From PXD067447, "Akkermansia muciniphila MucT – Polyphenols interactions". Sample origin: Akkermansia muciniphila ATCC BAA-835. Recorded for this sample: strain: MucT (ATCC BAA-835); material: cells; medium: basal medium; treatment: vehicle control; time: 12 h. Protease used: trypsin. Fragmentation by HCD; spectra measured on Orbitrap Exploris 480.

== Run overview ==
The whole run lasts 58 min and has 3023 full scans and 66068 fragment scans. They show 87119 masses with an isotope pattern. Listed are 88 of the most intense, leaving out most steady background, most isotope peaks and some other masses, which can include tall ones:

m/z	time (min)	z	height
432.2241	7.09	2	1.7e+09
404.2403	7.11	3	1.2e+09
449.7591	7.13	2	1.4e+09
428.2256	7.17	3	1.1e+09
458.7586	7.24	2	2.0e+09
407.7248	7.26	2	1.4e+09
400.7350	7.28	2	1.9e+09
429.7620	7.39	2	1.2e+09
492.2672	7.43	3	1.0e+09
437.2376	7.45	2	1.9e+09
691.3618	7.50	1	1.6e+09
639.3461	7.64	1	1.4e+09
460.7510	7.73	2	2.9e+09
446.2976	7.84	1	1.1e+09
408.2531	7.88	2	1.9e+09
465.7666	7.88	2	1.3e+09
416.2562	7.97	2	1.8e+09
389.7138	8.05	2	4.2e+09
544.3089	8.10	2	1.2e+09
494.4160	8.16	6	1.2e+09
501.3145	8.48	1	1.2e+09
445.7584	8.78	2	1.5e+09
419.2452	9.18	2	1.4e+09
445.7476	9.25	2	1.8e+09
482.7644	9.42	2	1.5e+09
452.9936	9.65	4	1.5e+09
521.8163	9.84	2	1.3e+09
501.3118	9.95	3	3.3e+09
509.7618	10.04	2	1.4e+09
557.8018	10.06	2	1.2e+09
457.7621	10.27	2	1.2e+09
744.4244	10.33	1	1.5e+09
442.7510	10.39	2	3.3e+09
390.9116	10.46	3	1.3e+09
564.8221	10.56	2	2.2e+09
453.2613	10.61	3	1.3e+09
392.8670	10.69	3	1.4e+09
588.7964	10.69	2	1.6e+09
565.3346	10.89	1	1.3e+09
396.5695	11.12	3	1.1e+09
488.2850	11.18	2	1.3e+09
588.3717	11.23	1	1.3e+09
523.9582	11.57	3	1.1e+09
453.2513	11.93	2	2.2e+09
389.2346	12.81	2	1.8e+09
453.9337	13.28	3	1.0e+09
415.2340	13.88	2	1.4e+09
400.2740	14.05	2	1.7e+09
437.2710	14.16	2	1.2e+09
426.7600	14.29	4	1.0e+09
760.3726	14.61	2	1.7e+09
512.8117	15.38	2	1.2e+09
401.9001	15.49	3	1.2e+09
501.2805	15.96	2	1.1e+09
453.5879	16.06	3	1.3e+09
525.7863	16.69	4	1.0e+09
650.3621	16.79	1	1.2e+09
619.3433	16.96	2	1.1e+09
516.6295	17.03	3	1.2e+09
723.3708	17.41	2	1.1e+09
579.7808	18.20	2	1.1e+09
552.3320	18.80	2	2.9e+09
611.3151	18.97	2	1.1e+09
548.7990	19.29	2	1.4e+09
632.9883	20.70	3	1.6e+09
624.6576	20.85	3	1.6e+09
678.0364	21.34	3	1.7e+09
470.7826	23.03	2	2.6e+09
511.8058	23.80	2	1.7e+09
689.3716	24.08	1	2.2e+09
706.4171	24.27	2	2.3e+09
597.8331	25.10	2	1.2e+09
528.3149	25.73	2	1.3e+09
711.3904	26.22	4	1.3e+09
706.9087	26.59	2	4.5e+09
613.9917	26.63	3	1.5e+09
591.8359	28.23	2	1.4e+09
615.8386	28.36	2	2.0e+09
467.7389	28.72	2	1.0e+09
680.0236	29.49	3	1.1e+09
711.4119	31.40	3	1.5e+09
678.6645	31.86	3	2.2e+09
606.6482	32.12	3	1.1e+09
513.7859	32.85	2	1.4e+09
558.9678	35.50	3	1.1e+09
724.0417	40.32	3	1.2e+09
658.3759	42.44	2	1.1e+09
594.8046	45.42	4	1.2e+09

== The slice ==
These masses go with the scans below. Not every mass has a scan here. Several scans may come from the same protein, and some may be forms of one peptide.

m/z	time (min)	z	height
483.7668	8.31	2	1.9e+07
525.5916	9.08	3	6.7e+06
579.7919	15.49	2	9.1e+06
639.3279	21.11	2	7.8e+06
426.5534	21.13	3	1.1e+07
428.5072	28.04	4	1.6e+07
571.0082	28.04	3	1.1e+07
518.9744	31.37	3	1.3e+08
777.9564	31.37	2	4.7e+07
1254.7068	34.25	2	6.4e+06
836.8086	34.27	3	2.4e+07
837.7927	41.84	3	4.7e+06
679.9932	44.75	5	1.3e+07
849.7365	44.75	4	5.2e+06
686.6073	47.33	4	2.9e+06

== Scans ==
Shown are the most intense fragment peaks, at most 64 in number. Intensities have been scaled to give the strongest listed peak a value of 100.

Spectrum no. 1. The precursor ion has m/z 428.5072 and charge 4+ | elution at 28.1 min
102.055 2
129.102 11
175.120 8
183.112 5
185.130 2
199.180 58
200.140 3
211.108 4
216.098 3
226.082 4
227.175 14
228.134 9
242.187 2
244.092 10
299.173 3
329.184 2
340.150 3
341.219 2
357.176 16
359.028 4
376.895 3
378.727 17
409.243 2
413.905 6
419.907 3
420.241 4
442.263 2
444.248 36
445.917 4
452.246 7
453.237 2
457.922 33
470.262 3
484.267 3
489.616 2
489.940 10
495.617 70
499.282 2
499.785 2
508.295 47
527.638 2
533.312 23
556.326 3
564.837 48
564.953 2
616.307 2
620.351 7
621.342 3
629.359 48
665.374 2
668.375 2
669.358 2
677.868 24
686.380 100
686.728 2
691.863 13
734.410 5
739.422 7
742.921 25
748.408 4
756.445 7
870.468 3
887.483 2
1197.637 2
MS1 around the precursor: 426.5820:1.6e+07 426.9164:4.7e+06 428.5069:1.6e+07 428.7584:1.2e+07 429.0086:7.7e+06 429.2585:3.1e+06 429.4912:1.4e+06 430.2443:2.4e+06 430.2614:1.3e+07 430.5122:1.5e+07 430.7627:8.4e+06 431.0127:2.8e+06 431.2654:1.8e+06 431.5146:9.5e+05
Assignment: IILNELKMPLNTRR (prob. 0.99)
From: Uncharacterized protein (Amuc_1717, B2UMH9)
Marked peaks: 102.06 [E immonium], 175.12 [y1], 199.18 [a2], 200.14 [int. LN-CO], 216.10 [int. NT], 226.08 [int. NE-H2O], 227.18 [b2], 228.13 [int. LN], 242.19 [int. LK], 244.09 [int. NE], 329.18 [int. LNT], 341.22 [int. ILN], 357.18 [int. LNE], 376.90 [y9³⁺], 378.73 [y6²⁺], 419.91 [y10³⁺], 420.24 [y10³⁺ iso1], 444.25 [y7²⁺], 457.92 [y11³⁺], 470.26 [int. ILNE], 495.62 [y12³⁺], 499.79 [y8-NH3²⁺], 508.30 [y8²⁺], 533.31 [y13³⁺], 556.33 [y9-NH3²⁺], 564.84 [y9²⁺], 620.35 [y10-H2O²⁺], 629.36 [y10²⁺], 677.87 [y11-NH3²⁺], 686.38 [y11²⁺], 734.41 [y12-NH3²⁺], 739.42 [y6-NH3], 742.92 [y12²⁺], 756.45 [y6], 870.47 [y7-NH3], 887.48 [y7]

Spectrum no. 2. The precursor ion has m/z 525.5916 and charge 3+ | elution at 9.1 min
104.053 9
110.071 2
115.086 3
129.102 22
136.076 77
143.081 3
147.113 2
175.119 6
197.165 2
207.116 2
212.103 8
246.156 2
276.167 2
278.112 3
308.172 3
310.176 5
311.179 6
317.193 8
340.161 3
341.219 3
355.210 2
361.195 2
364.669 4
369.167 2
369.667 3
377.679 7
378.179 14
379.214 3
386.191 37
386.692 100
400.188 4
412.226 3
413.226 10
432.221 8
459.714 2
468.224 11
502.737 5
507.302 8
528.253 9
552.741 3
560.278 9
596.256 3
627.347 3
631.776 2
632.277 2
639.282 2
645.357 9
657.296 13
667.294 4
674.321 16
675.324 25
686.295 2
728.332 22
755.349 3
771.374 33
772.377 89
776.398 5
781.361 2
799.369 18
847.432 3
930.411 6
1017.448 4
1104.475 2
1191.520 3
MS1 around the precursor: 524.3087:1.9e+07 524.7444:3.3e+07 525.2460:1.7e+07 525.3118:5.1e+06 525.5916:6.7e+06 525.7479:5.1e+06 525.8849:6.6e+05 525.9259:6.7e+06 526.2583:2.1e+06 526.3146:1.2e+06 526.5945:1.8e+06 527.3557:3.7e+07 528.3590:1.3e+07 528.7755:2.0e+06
Assignment: KLAASSSMAAEDHTR (prob. 0.99)
From: Uncharacterized protein (Amuc_1717, B2UMH9)
Marked peaks: 104.05 [M immonium], 110.07 [H immonium], 175.12 [y1], 207.12 [y3²⁺], 276.17 [y2], 364.67 [y6²⁺], 400.19 [y7²⁺], 413.23 [y3], 528.25 [y4], 552.74 [y10²⁺], 596.26 [y11²⁺], 627.35 [b7-H2O], 631.78 [y12²⁺], 632.28 [y12²⁺ iso1], 639.28 [y5-H2O], 645.36 [b7], 657.30 [y5], 667.29 [y13²⁺], 728.33 [y6], 776.40 [b8], 781.36 [y7-H2O], 799.37 [y7], 847.43 [b9], 930.41 [y8], 1017.45 [y9], 1104.48 [y10]
Probably co-isolated: GGYPNQDAAR, charge 2, m/z 524.74; its peaks: 246.16 [y2], 278.11 [b3], 317.19 [y3], 432.22 [y4], 560.28 [y5], 674.32 [y6], 771.37 [y7]

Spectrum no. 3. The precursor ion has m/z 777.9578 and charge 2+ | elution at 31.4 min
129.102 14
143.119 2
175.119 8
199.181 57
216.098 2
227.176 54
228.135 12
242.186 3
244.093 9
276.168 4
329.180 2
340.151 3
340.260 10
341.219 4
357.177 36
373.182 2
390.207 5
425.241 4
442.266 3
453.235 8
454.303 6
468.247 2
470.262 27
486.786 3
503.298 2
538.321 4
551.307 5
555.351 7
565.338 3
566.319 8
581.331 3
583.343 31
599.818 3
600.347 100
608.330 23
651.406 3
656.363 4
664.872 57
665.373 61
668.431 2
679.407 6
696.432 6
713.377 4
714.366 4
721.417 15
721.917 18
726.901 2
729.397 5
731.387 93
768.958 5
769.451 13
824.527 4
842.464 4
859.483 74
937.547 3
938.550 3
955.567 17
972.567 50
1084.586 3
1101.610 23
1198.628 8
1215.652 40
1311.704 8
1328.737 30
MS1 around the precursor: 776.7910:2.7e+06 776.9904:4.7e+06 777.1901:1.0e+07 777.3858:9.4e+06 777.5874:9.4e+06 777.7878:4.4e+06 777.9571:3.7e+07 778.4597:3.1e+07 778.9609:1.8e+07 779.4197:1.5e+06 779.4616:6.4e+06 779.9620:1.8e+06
Against scan 1, the neutral mass is about 156.10 Da lighter. Shared peaks include scan 1's b2 and y1. Shifted by that mass, divided by the ion's charge: that scan's y6 to 600.35 (y5 here), y7 to 731.39 (y6 here), y9²⁺ to 486.79 (y8²⁺ here), y10²⁺ to 551.31 (y9²⁺ here), y11²⁺ to 608.33 (y10²⁺ here).
Assignment: IILNELKMPLNTR (prob. 0.99)
From: Uncharacterized protein (Amuc_1717, B2UMH9)
Marked peaks: 175.12 [y1], 199.18 [a2], 216.10 [int. NT], 227.18 [b2], 228.14 [int. LN], 242.19 [int. LK], 244.09 [int. NE], 276.17 [y2], 329.18 [int. LNT], 340.26 [b3], 341.22 [int. ILN], 357.18 [int. LNE], 373.18 [y3-NH3], 390.21 [y3], 454.30 [b4], 470.26 [int. ILNE], 486.79 [y8²⁺], 503.30 [y4], 551.31 [y9²⁺], 555.35 [a5], 565.34 [b5-H2O], 566.32 [b5-NH3], 583.34 [b5], 599.82 [y10-NH3²⁺], 600.35 [y5], 608.33 [y10²⁺], 656.36 [y11-NH3²⁺], 664.87 [y11²⁺], 665.37 [y11²⁺ iso1], 668.43 [a6], 679.41 [b6-NH3], 696.43 [b6], 713.38 [y6-H2O], 714.37 [y6-NH3], 721.42 [y12²⁺], 721.92 [y12²⁺ iso1], 731.39 [y6], 768.96 [parent-H2O²⁺], 824.53 [b7], 842.46 [y7-NH3], 859.48 [y7], 937.55 [b8-H2O], 938.55 [b8-H2O iso1], 955.57 [b8], 972.57 [y8], 1084.59 [y9-NH3], 1101.61 [y9], 1198.63 [y10-NH3], 1215.65 [y10], 1311.70 [y11-NH3], 1328.74 [y11]

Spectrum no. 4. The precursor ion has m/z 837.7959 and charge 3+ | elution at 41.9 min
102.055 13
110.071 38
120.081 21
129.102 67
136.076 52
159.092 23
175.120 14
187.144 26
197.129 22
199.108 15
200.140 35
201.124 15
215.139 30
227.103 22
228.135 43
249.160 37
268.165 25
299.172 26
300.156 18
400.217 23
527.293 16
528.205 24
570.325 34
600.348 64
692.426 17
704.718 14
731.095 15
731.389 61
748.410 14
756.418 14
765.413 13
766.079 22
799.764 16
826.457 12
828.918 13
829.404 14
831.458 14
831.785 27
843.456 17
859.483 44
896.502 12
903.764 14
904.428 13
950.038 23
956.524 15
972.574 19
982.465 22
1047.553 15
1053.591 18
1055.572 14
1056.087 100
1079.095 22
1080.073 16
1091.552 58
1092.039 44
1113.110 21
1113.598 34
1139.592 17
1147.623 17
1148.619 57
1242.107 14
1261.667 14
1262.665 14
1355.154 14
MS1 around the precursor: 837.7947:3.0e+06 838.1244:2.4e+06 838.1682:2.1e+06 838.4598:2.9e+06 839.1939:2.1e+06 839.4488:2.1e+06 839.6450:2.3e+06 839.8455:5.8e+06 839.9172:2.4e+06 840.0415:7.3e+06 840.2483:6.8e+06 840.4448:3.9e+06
Assignment: LTANPDMGRIILNELKMPLNTR via the M+1 peak (prob. 0.90)
From: Uncharacterized protein (Amuc_1717, B2UMH9)
Marked peaks: 102.06 [E immonium], 175.12 [y1], 187.14 [a2], 197.13 [b2-H2O], 215.14 [b2], 268.17 [b3-H2O], 400.22 [b4], 600.35 [y5], 731.39 [y6], 766.08 [y20³⁺], 799.76 [y21³⁺], 826.46 [b15²⁺], 831.46 [parent-H2O³⁺], 831.79 [parent-NH3³⁺], 859.48 [y7], 950.04 [y16²⁺], 972.57 [y8], 1047.55 [y18-NH3²⁺], 1056.09 [y18²⁺], 1113.11 [y19²⁺], 1139.59 [y20-H2O²⁺], 1148.62 [y20²⁺]

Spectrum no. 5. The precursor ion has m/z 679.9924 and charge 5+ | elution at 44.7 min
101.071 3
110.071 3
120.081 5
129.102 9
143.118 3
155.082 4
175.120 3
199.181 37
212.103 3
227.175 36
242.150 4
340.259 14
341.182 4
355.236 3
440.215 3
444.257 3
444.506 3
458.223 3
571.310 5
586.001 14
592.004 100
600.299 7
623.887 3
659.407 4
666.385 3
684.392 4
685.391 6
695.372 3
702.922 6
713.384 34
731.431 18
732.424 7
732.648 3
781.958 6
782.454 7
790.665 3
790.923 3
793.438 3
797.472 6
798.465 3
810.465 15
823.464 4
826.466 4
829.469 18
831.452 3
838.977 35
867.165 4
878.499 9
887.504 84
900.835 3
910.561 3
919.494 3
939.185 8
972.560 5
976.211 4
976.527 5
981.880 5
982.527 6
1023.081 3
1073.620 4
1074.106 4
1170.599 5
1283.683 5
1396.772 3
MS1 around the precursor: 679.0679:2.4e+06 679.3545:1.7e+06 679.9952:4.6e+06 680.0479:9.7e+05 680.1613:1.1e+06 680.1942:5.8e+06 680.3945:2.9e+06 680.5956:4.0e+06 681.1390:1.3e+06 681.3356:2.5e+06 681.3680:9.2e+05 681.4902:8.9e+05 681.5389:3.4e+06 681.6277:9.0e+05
Assignment: ILLLQDTLPDKTTGLPGGTGSAIARELLTKFR (prob. 0.99)
From: Uncharacterized protein (Amuc_1717, B2UMH9)
Marked peaks: 101.07 [Q immonium], 120.08 [F immonium], 155.08 [int. PG], 175.12 [y1], 199.18 [a2], 212.10 [int. PGG], 227.18 [b2], 242.15 [int. LQ], 340.26 [b3], 341.18 [int. PDK], 355.24 [int. LLQ], 458.22 [int. LQDT], 592.00 [y17³⁺], 600.30 [int. PDKTTG], 623.89 [y10²⁺], 659.41 [y11²⁺], 702.92 [y12²⁺], 731.43 [y13²⁺], 781.96 [y14²⁺], 782.45 [y14²⁺ iso1], 797.47 [b7], 810.47 [y15²⁺], 829.47 [y24³⁺], 838.98 [y16²⁺], 867.17 [y25³⁺], 878.50 [y17-H2O²⁺], 887.50 [y17²⁺], 900.84 [y26³⁺], 910.56 [b8], 939.19 [y27³⁺], 972.56 [y19²⁺], 981.88 [y28³⁺], 1023.08 [y20²⁺], 1073.62 [y21²⁺]

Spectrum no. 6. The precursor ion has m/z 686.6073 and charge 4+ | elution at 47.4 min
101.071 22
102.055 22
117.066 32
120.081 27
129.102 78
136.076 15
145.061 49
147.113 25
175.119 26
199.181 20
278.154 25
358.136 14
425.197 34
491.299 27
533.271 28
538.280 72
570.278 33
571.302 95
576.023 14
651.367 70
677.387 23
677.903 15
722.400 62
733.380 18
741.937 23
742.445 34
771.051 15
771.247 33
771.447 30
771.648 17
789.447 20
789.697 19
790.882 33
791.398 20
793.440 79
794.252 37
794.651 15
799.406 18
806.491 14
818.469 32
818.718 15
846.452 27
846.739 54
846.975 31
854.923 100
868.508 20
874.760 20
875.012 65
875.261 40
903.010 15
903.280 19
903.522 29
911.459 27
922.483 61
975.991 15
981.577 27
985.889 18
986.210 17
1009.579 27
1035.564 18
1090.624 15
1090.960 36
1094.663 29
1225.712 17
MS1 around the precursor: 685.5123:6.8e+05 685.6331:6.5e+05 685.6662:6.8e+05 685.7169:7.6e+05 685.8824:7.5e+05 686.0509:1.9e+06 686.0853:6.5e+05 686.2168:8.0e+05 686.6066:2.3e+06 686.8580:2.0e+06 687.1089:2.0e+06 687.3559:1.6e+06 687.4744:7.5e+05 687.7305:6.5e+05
Assignment: RKYSQEELKTMADQLEAALICFR (prob. 0.99)
From: Uncharacterized protein (Amuc_1717, B2UMH9)
Marked peaks: 101.07 [Q immonium], 102.06 [E immonium], 120.08 [F immonium], 136.08 [Y immonium], 175.12 [y1], 425.20 [y3], 538.28 [y4], 570.28 [b14³⁺], 651.37 [y5], 722.40 [y6], 733.38 [b12²⁺], 790.88 [b13²⁺], 791.40 [y14²⁺], 793.44 [y7], 854.92 [b14²⁺], 911.46 [b15²⁺], 922.48 [y8], 975.99 [b16²⁺], 1035.56 [y9]

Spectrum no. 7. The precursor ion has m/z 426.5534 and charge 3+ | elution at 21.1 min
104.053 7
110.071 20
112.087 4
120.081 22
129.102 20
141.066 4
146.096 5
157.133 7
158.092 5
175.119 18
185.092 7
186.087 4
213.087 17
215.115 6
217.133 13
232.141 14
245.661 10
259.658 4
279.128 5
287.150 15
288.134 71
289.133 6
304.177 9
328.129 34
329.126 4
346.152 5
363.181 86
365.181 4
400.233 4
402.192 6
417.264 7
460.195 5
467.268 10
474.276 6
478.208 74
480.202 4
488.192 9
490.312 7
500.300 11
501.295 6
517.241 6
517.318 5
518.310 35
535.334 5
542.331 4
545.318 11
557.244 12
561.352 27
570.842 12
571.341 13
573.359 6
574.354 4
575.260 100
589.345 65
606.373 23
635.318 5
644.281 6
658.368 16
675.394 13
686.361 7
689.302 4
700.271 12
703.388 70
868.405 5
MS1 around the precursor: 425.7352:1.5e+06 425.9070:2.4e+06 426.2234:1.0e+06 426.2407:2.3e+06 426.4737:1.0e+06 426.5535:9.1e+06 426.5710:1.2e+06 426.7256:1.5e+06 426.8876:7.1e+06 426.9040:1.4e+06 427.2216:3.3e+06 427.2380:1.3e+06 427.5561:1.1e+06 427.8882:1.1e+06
Assignment: FRLTANPDMGR (prob. 0.99)
From: Uncharacterized protein (Amuc_1717, B2UMH9)
Marked peaks: 104.05 [M immonium], 112.09 [R-NH3 immonium], 120.08 [F immonium], 158.09 [y1-NH3], 175.12 [y1], 185.09 [int. PD-CO], 186.09 [int. AN], 213.09 [int. PD], 215.12 [y2-NH3], 232.14 [y2], 259.66 [b4²⁺], 279.13 [y5-H2O²⁺], 287.15 [b2-NH3], 288.13 [y5²⁺], 304.18 [b2], 346.15 [y3-NH3], 363.18 [y3], 400.23 [b3-NH3], 417.26 [b3], 460.20 [y4-H2O], 478.21 [y4], 490.31 [a4], 500.30 [b4-H2O], 518.31 [b4], 557.24 [y5-H2O], 561.35 [a5], 571.34 [b5-H2O], 575.26 [y5], 589.35 [b5], 675.39 [a6], 686.36 [b6-NH3], 689.30 [y6], 703.39 [b6]

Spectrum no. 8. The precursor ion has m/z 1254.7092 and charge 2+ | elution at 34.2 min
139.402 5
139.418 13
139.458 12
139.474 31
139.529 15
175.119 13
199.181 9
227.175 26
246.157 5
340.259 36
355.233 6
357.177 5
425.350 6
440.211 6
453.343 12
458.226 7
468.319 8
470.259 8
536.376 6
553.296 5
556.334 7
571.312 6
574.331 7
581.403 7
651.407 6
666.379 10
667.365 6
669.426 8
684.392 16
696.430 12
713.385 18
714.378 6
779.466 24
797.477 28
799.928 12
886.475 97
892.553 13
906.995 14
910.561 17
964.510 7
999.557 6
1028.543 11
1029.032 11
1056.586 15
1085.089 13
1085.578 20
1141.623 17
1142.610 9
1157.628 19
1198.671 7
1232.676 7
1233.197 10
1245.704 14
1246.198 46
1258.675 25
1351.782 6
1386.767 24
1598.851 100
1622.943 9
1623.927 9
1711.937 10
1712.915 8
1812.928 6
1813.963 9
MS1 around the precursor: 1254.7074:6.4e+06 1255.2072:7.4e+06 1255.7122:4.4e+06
Relative to scan 5, this peptide measures about 887.52 Da lighter. Shared peaks include that scan's b2, b3, b7, b8 and y1.
Assignment: ILLLQDTLPDKTTGLPGGTGSAIAR (prob. 0.99)
From: Uncharacterized protein (Amuc_1717, B2UMH9)
Marked peaks: 175.12 [y1], 199.18 [a2], 227.18 [b2], 246.16 [y2], 340.26 [b3], 355.23 [int. LLQ], 357.18 [int. LQD], 425.35 [a4], 453.34 [b4], 458.23 [int. LQDT], 468.32 [int. LLLQ], 470.26 [int. LLQD], 574.33 [y6], 581.40 [b5], 696.43 [b6], 779.47 [b7-H2O], 797.48 [b7], 799.93 [y17²⁺], 886.48 [y10], 892.55 [b8-H2O], 907.00 [y19²⁺], 910.56 [b8], 964.51 [y20²⁺], 999.56 [y11], 1028.54 [y21²⁺], 1056.59 [y12], 1085.09 [y22²⁺], 1141.62 [y23²⁺], 1157.63 [y13], 1245.70 [parent-H2O²⁺], 1246.20 [parent-NH3²⁺], 1258.68 [y14], 1351.78 [b12], 1386.77 [y15], 1598.85 [y17], 1622.94 [b15], 1711.94 [y18]

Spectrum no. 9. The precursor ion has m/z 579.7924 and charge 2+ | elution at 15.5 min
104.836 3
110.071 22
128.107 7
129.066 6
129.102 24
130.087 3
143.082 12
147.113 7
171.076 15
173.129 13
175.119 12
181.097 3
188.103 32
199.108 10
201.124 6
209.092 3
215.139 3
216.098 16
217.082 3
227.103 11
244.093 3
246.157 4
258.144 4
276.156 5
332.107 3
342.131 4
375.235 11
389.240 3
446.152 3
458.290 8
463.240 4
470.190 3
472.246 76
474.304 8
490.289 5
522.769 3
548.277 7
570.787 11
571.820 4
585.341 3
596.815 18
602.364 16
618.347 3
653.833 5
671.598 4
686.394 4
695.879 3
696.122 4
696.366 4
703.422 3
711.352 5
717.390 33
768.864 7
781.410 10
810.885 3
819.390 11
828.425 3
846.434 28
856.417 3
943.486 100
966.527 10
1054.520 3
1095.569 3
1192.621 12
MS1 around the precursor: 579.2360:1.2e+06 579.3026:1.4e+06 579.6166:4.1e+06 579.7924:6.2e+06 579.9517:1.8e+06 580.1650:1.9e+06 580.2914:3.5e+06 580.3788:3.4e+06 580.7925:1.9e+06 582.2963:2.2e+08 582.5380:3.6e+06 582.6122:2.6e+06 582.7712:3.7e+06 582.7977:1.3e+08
Assignment: NTPEDQVSIR (prob. 0.99)
From: Uncharacterized protein (Amuc_1717, B2UMH9)
Marked peaks: 175.12 [y1], 181.10 [int. TP-H2O], 188.10 [a2], 199.11 [int. TP], 209.09 [int. PE-H2O], 216.10 [b2], 227.10 [int. PE], 244.09 [int. DQ], 342.13 [int. PED], 375.24 [y3], 463.24 [y8-H2O²⁺], 470.19 [int. PEDQ], 472.25 [y8²⁺], 474.30 [y4], 522.77 [y9²⁺], 570.79 [parent-H2O²⁺], 585.34 [y5-NH3], 602.36 [y5], 717.39 [y6], 828.43 [y7-H2O], 846.43 [y7], 943.49 [y8]
Probably co-isolated: VTDDNPEGKYQTLEK, charge 3, m/z 579.62; its peaks: 147.11 [y1], 201.12 [b2], 276.16 [y2], 389.24 [y3], 490.29 [y4], 618.35 [y5], 781.41 [y6], 966.53 [y8], 1095.57 [y9], 1192.62 [y10]

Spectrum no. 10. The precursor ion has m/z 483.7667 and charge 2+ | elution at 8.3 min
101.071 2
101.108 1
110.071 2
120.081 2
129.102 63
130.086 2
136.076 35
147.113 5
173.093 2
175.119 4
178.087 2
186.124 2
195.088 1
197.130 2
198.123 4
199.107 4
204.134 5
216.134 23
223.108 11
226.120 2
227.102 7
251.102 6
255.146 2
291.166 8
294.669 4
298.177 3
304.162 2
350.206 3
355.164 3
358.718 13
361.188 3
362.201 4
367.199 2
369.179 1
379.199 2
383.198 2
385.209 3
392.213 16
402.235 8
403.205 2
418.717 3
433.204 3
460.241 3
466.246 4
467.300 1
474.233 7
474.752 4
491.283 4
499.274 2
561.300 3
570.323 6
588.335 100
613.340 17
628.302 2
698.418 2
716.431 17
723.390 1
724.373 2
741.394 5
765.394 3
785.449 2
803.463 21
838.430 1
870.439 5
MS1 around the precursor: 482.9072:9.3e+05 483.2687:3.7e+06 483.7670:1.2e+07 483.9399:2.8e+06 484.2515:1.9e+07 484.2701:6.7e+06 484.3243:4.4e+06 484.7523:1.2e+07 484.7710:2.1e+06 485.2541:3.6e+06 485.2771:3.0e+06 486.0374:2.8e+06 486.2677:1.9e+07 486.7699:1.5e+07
Assignment: KYSQAELK (prob. 0.35); alternatively KSYQAELK (prob. 0.30)
The peaks leave doubt about the order of one residue pair.
From: a variant or close relative of Uncharacterized protein (Amuc_1717, B2UMH9), if the peptide is right
Marked peaks (top candidate): 101.07 [Q immonium], 101.11 [a1], 129.10 [y1-H2O], 130.09 [y1-NH3], 136.08 [Y immonium], 147.11 [y1], 294.67 [y5²⁺], 361.19 [b3-H2O], 379.20 [b3], 570.32 [y5-H2O], 588.34 [y5], 838.43 [y7]

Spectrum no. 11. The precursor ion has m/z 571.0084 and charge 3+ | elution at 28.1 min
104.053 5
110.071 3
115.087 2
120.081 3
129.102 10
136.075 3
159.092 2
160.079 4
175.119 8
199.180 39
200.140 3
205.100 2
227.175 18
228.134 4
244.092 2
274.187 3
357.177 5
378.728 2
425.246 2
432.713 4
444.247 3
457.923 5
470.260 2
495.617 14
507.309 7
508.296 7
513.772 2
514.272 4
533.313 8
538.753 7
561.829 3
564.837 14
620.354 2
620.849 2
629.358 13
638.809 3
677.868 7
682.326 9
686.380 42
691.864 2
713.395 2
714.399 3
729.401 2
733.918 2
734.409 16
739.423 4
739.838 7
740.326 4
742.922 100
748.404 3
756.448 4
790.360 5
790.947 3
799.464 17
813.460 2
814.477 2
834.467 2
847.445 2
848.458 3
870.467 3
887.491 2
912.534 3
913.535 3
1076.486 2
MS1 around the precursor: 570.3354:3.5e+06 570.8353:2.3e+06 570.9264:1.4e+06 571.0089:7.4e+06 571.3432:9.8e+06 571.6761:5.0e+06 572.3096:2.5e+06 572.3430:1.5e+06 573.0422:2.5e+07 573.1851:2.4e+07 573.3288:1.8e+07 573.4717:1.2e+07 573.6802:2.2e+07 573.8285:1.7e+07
Same neutral mass as scan 1, in a different charge state and at about the same time. Recurring here: that scan's y8²⁺, y9²⁺, y10²⁺, y11²⁺, y11³⁺, y12²⁺, y12³⁺ and y13³⁺.
Assignment: IILNELKMPLNTRR (prob. 0.99)
From: Uncharacterized protein (Amuc_1717, B2UMH9)
Marked peaks: 104.05 [M immonium], 175.12 [y1], 199.18 [a2], 200.14 [int. LN-CO], 227.18 [b2], 228.13 [int. LN], 244.09 [int. NE], 357.18 [int. LNE], 378.73 [y6²⁺], 444.25 [y7²⁺], 457.92 [y11³⁺], 470.26 [int. ILNE], 495.62 [y12³⁺], 508.30 [y8²⁺], 533.31 [y13³⁺], 564.84 [y9²⁺], 620.35 [y10-H2O²⁺], 620.85 [y10-NH3²⁺], 629.36 [y10²⁺], 677.87 [y11-NH3²⁺], 686.38 [y11²⁺], 733.92 [y12-H2O²⁺], 734.41 [y12-NH3²⁺], 739.42 [y6-NH3], 742.92 [y12²⁺], 756.45 [y6], 790.95 [y13-NH3²⁺], 799.46 [y13²⁺], 870.47 [y7-NH3], 887.49 [y7]

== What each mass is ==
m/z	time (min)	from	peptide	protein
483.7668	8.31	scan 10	KYSQAELK (only a guess)	a variant or close relative of Uncharacterized protein (B2UMH9), if the peptide is right
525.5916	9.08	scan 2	KLAASSSMAAEDHTR	Uncharacterized protein (B2UMH9)
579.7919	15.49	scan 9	NTPEDQVSIR	Uncharacterized protein (B2UMH9)
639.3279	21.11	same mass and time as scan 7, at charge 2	FRLTANPDMGR	Uncharacterized protein (B2UMH9)
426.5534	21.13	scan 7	FRLTANPDMGR	Uncharacterized protein (B2UMH9)
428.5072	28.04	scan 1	IILNELKMPLNTRR	Uncharacterized protein (B2UMH9)
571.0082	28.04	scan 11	IILNELKMPLNTRR	Uncharacterized protein (B2UMH9)
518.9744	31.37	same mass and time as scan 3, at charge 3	IILNELKMPLNTR	Uncharacterized protein (B2UMH9)
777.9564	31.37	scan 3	IILNELKMPLNTR	Uncharacterized protein (B2UMH9)
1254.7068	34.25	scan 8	ILLLQDTLPDKTTGLPGGTGSAIAR	Uncharacterized protein (B2UMH9)
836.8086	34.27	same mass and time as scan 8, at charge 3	ILLLQDTLPDKTTGLPGGTGSAIAR	Uncharacterized protein (B2UMH9)
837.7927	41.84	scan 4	LTANPDMGRIILNELKMPLNTR via the M+1 peak	Uncharacterized protein (B2UMH9)
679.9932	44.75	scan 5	ILLLQDTLPDKTTGLPGGTGSAIARELLTKFR	Uncharacterized protein (B2UMH9)
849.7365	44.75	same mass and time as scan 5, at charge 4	ILLLQDTLPDKTTGLPGGTGSAIARELLTKFR	Uncharacterized protein (B2UMH9)
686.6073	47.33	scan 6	RKYSQEELKTMADQLEAALICFR	Uncharacterized protein (B2UMH9)

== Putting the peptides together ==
- Scans 1, 2, 3, 4, 5, 6, 7, 8, 9 and 11: 9 peptides of Uncharacterized protein (Amuc_1717, B2UMH9). These scans cover residues 131-145, 176-185 and 233-309 of its 530 residues. Scan 10 may belong here too.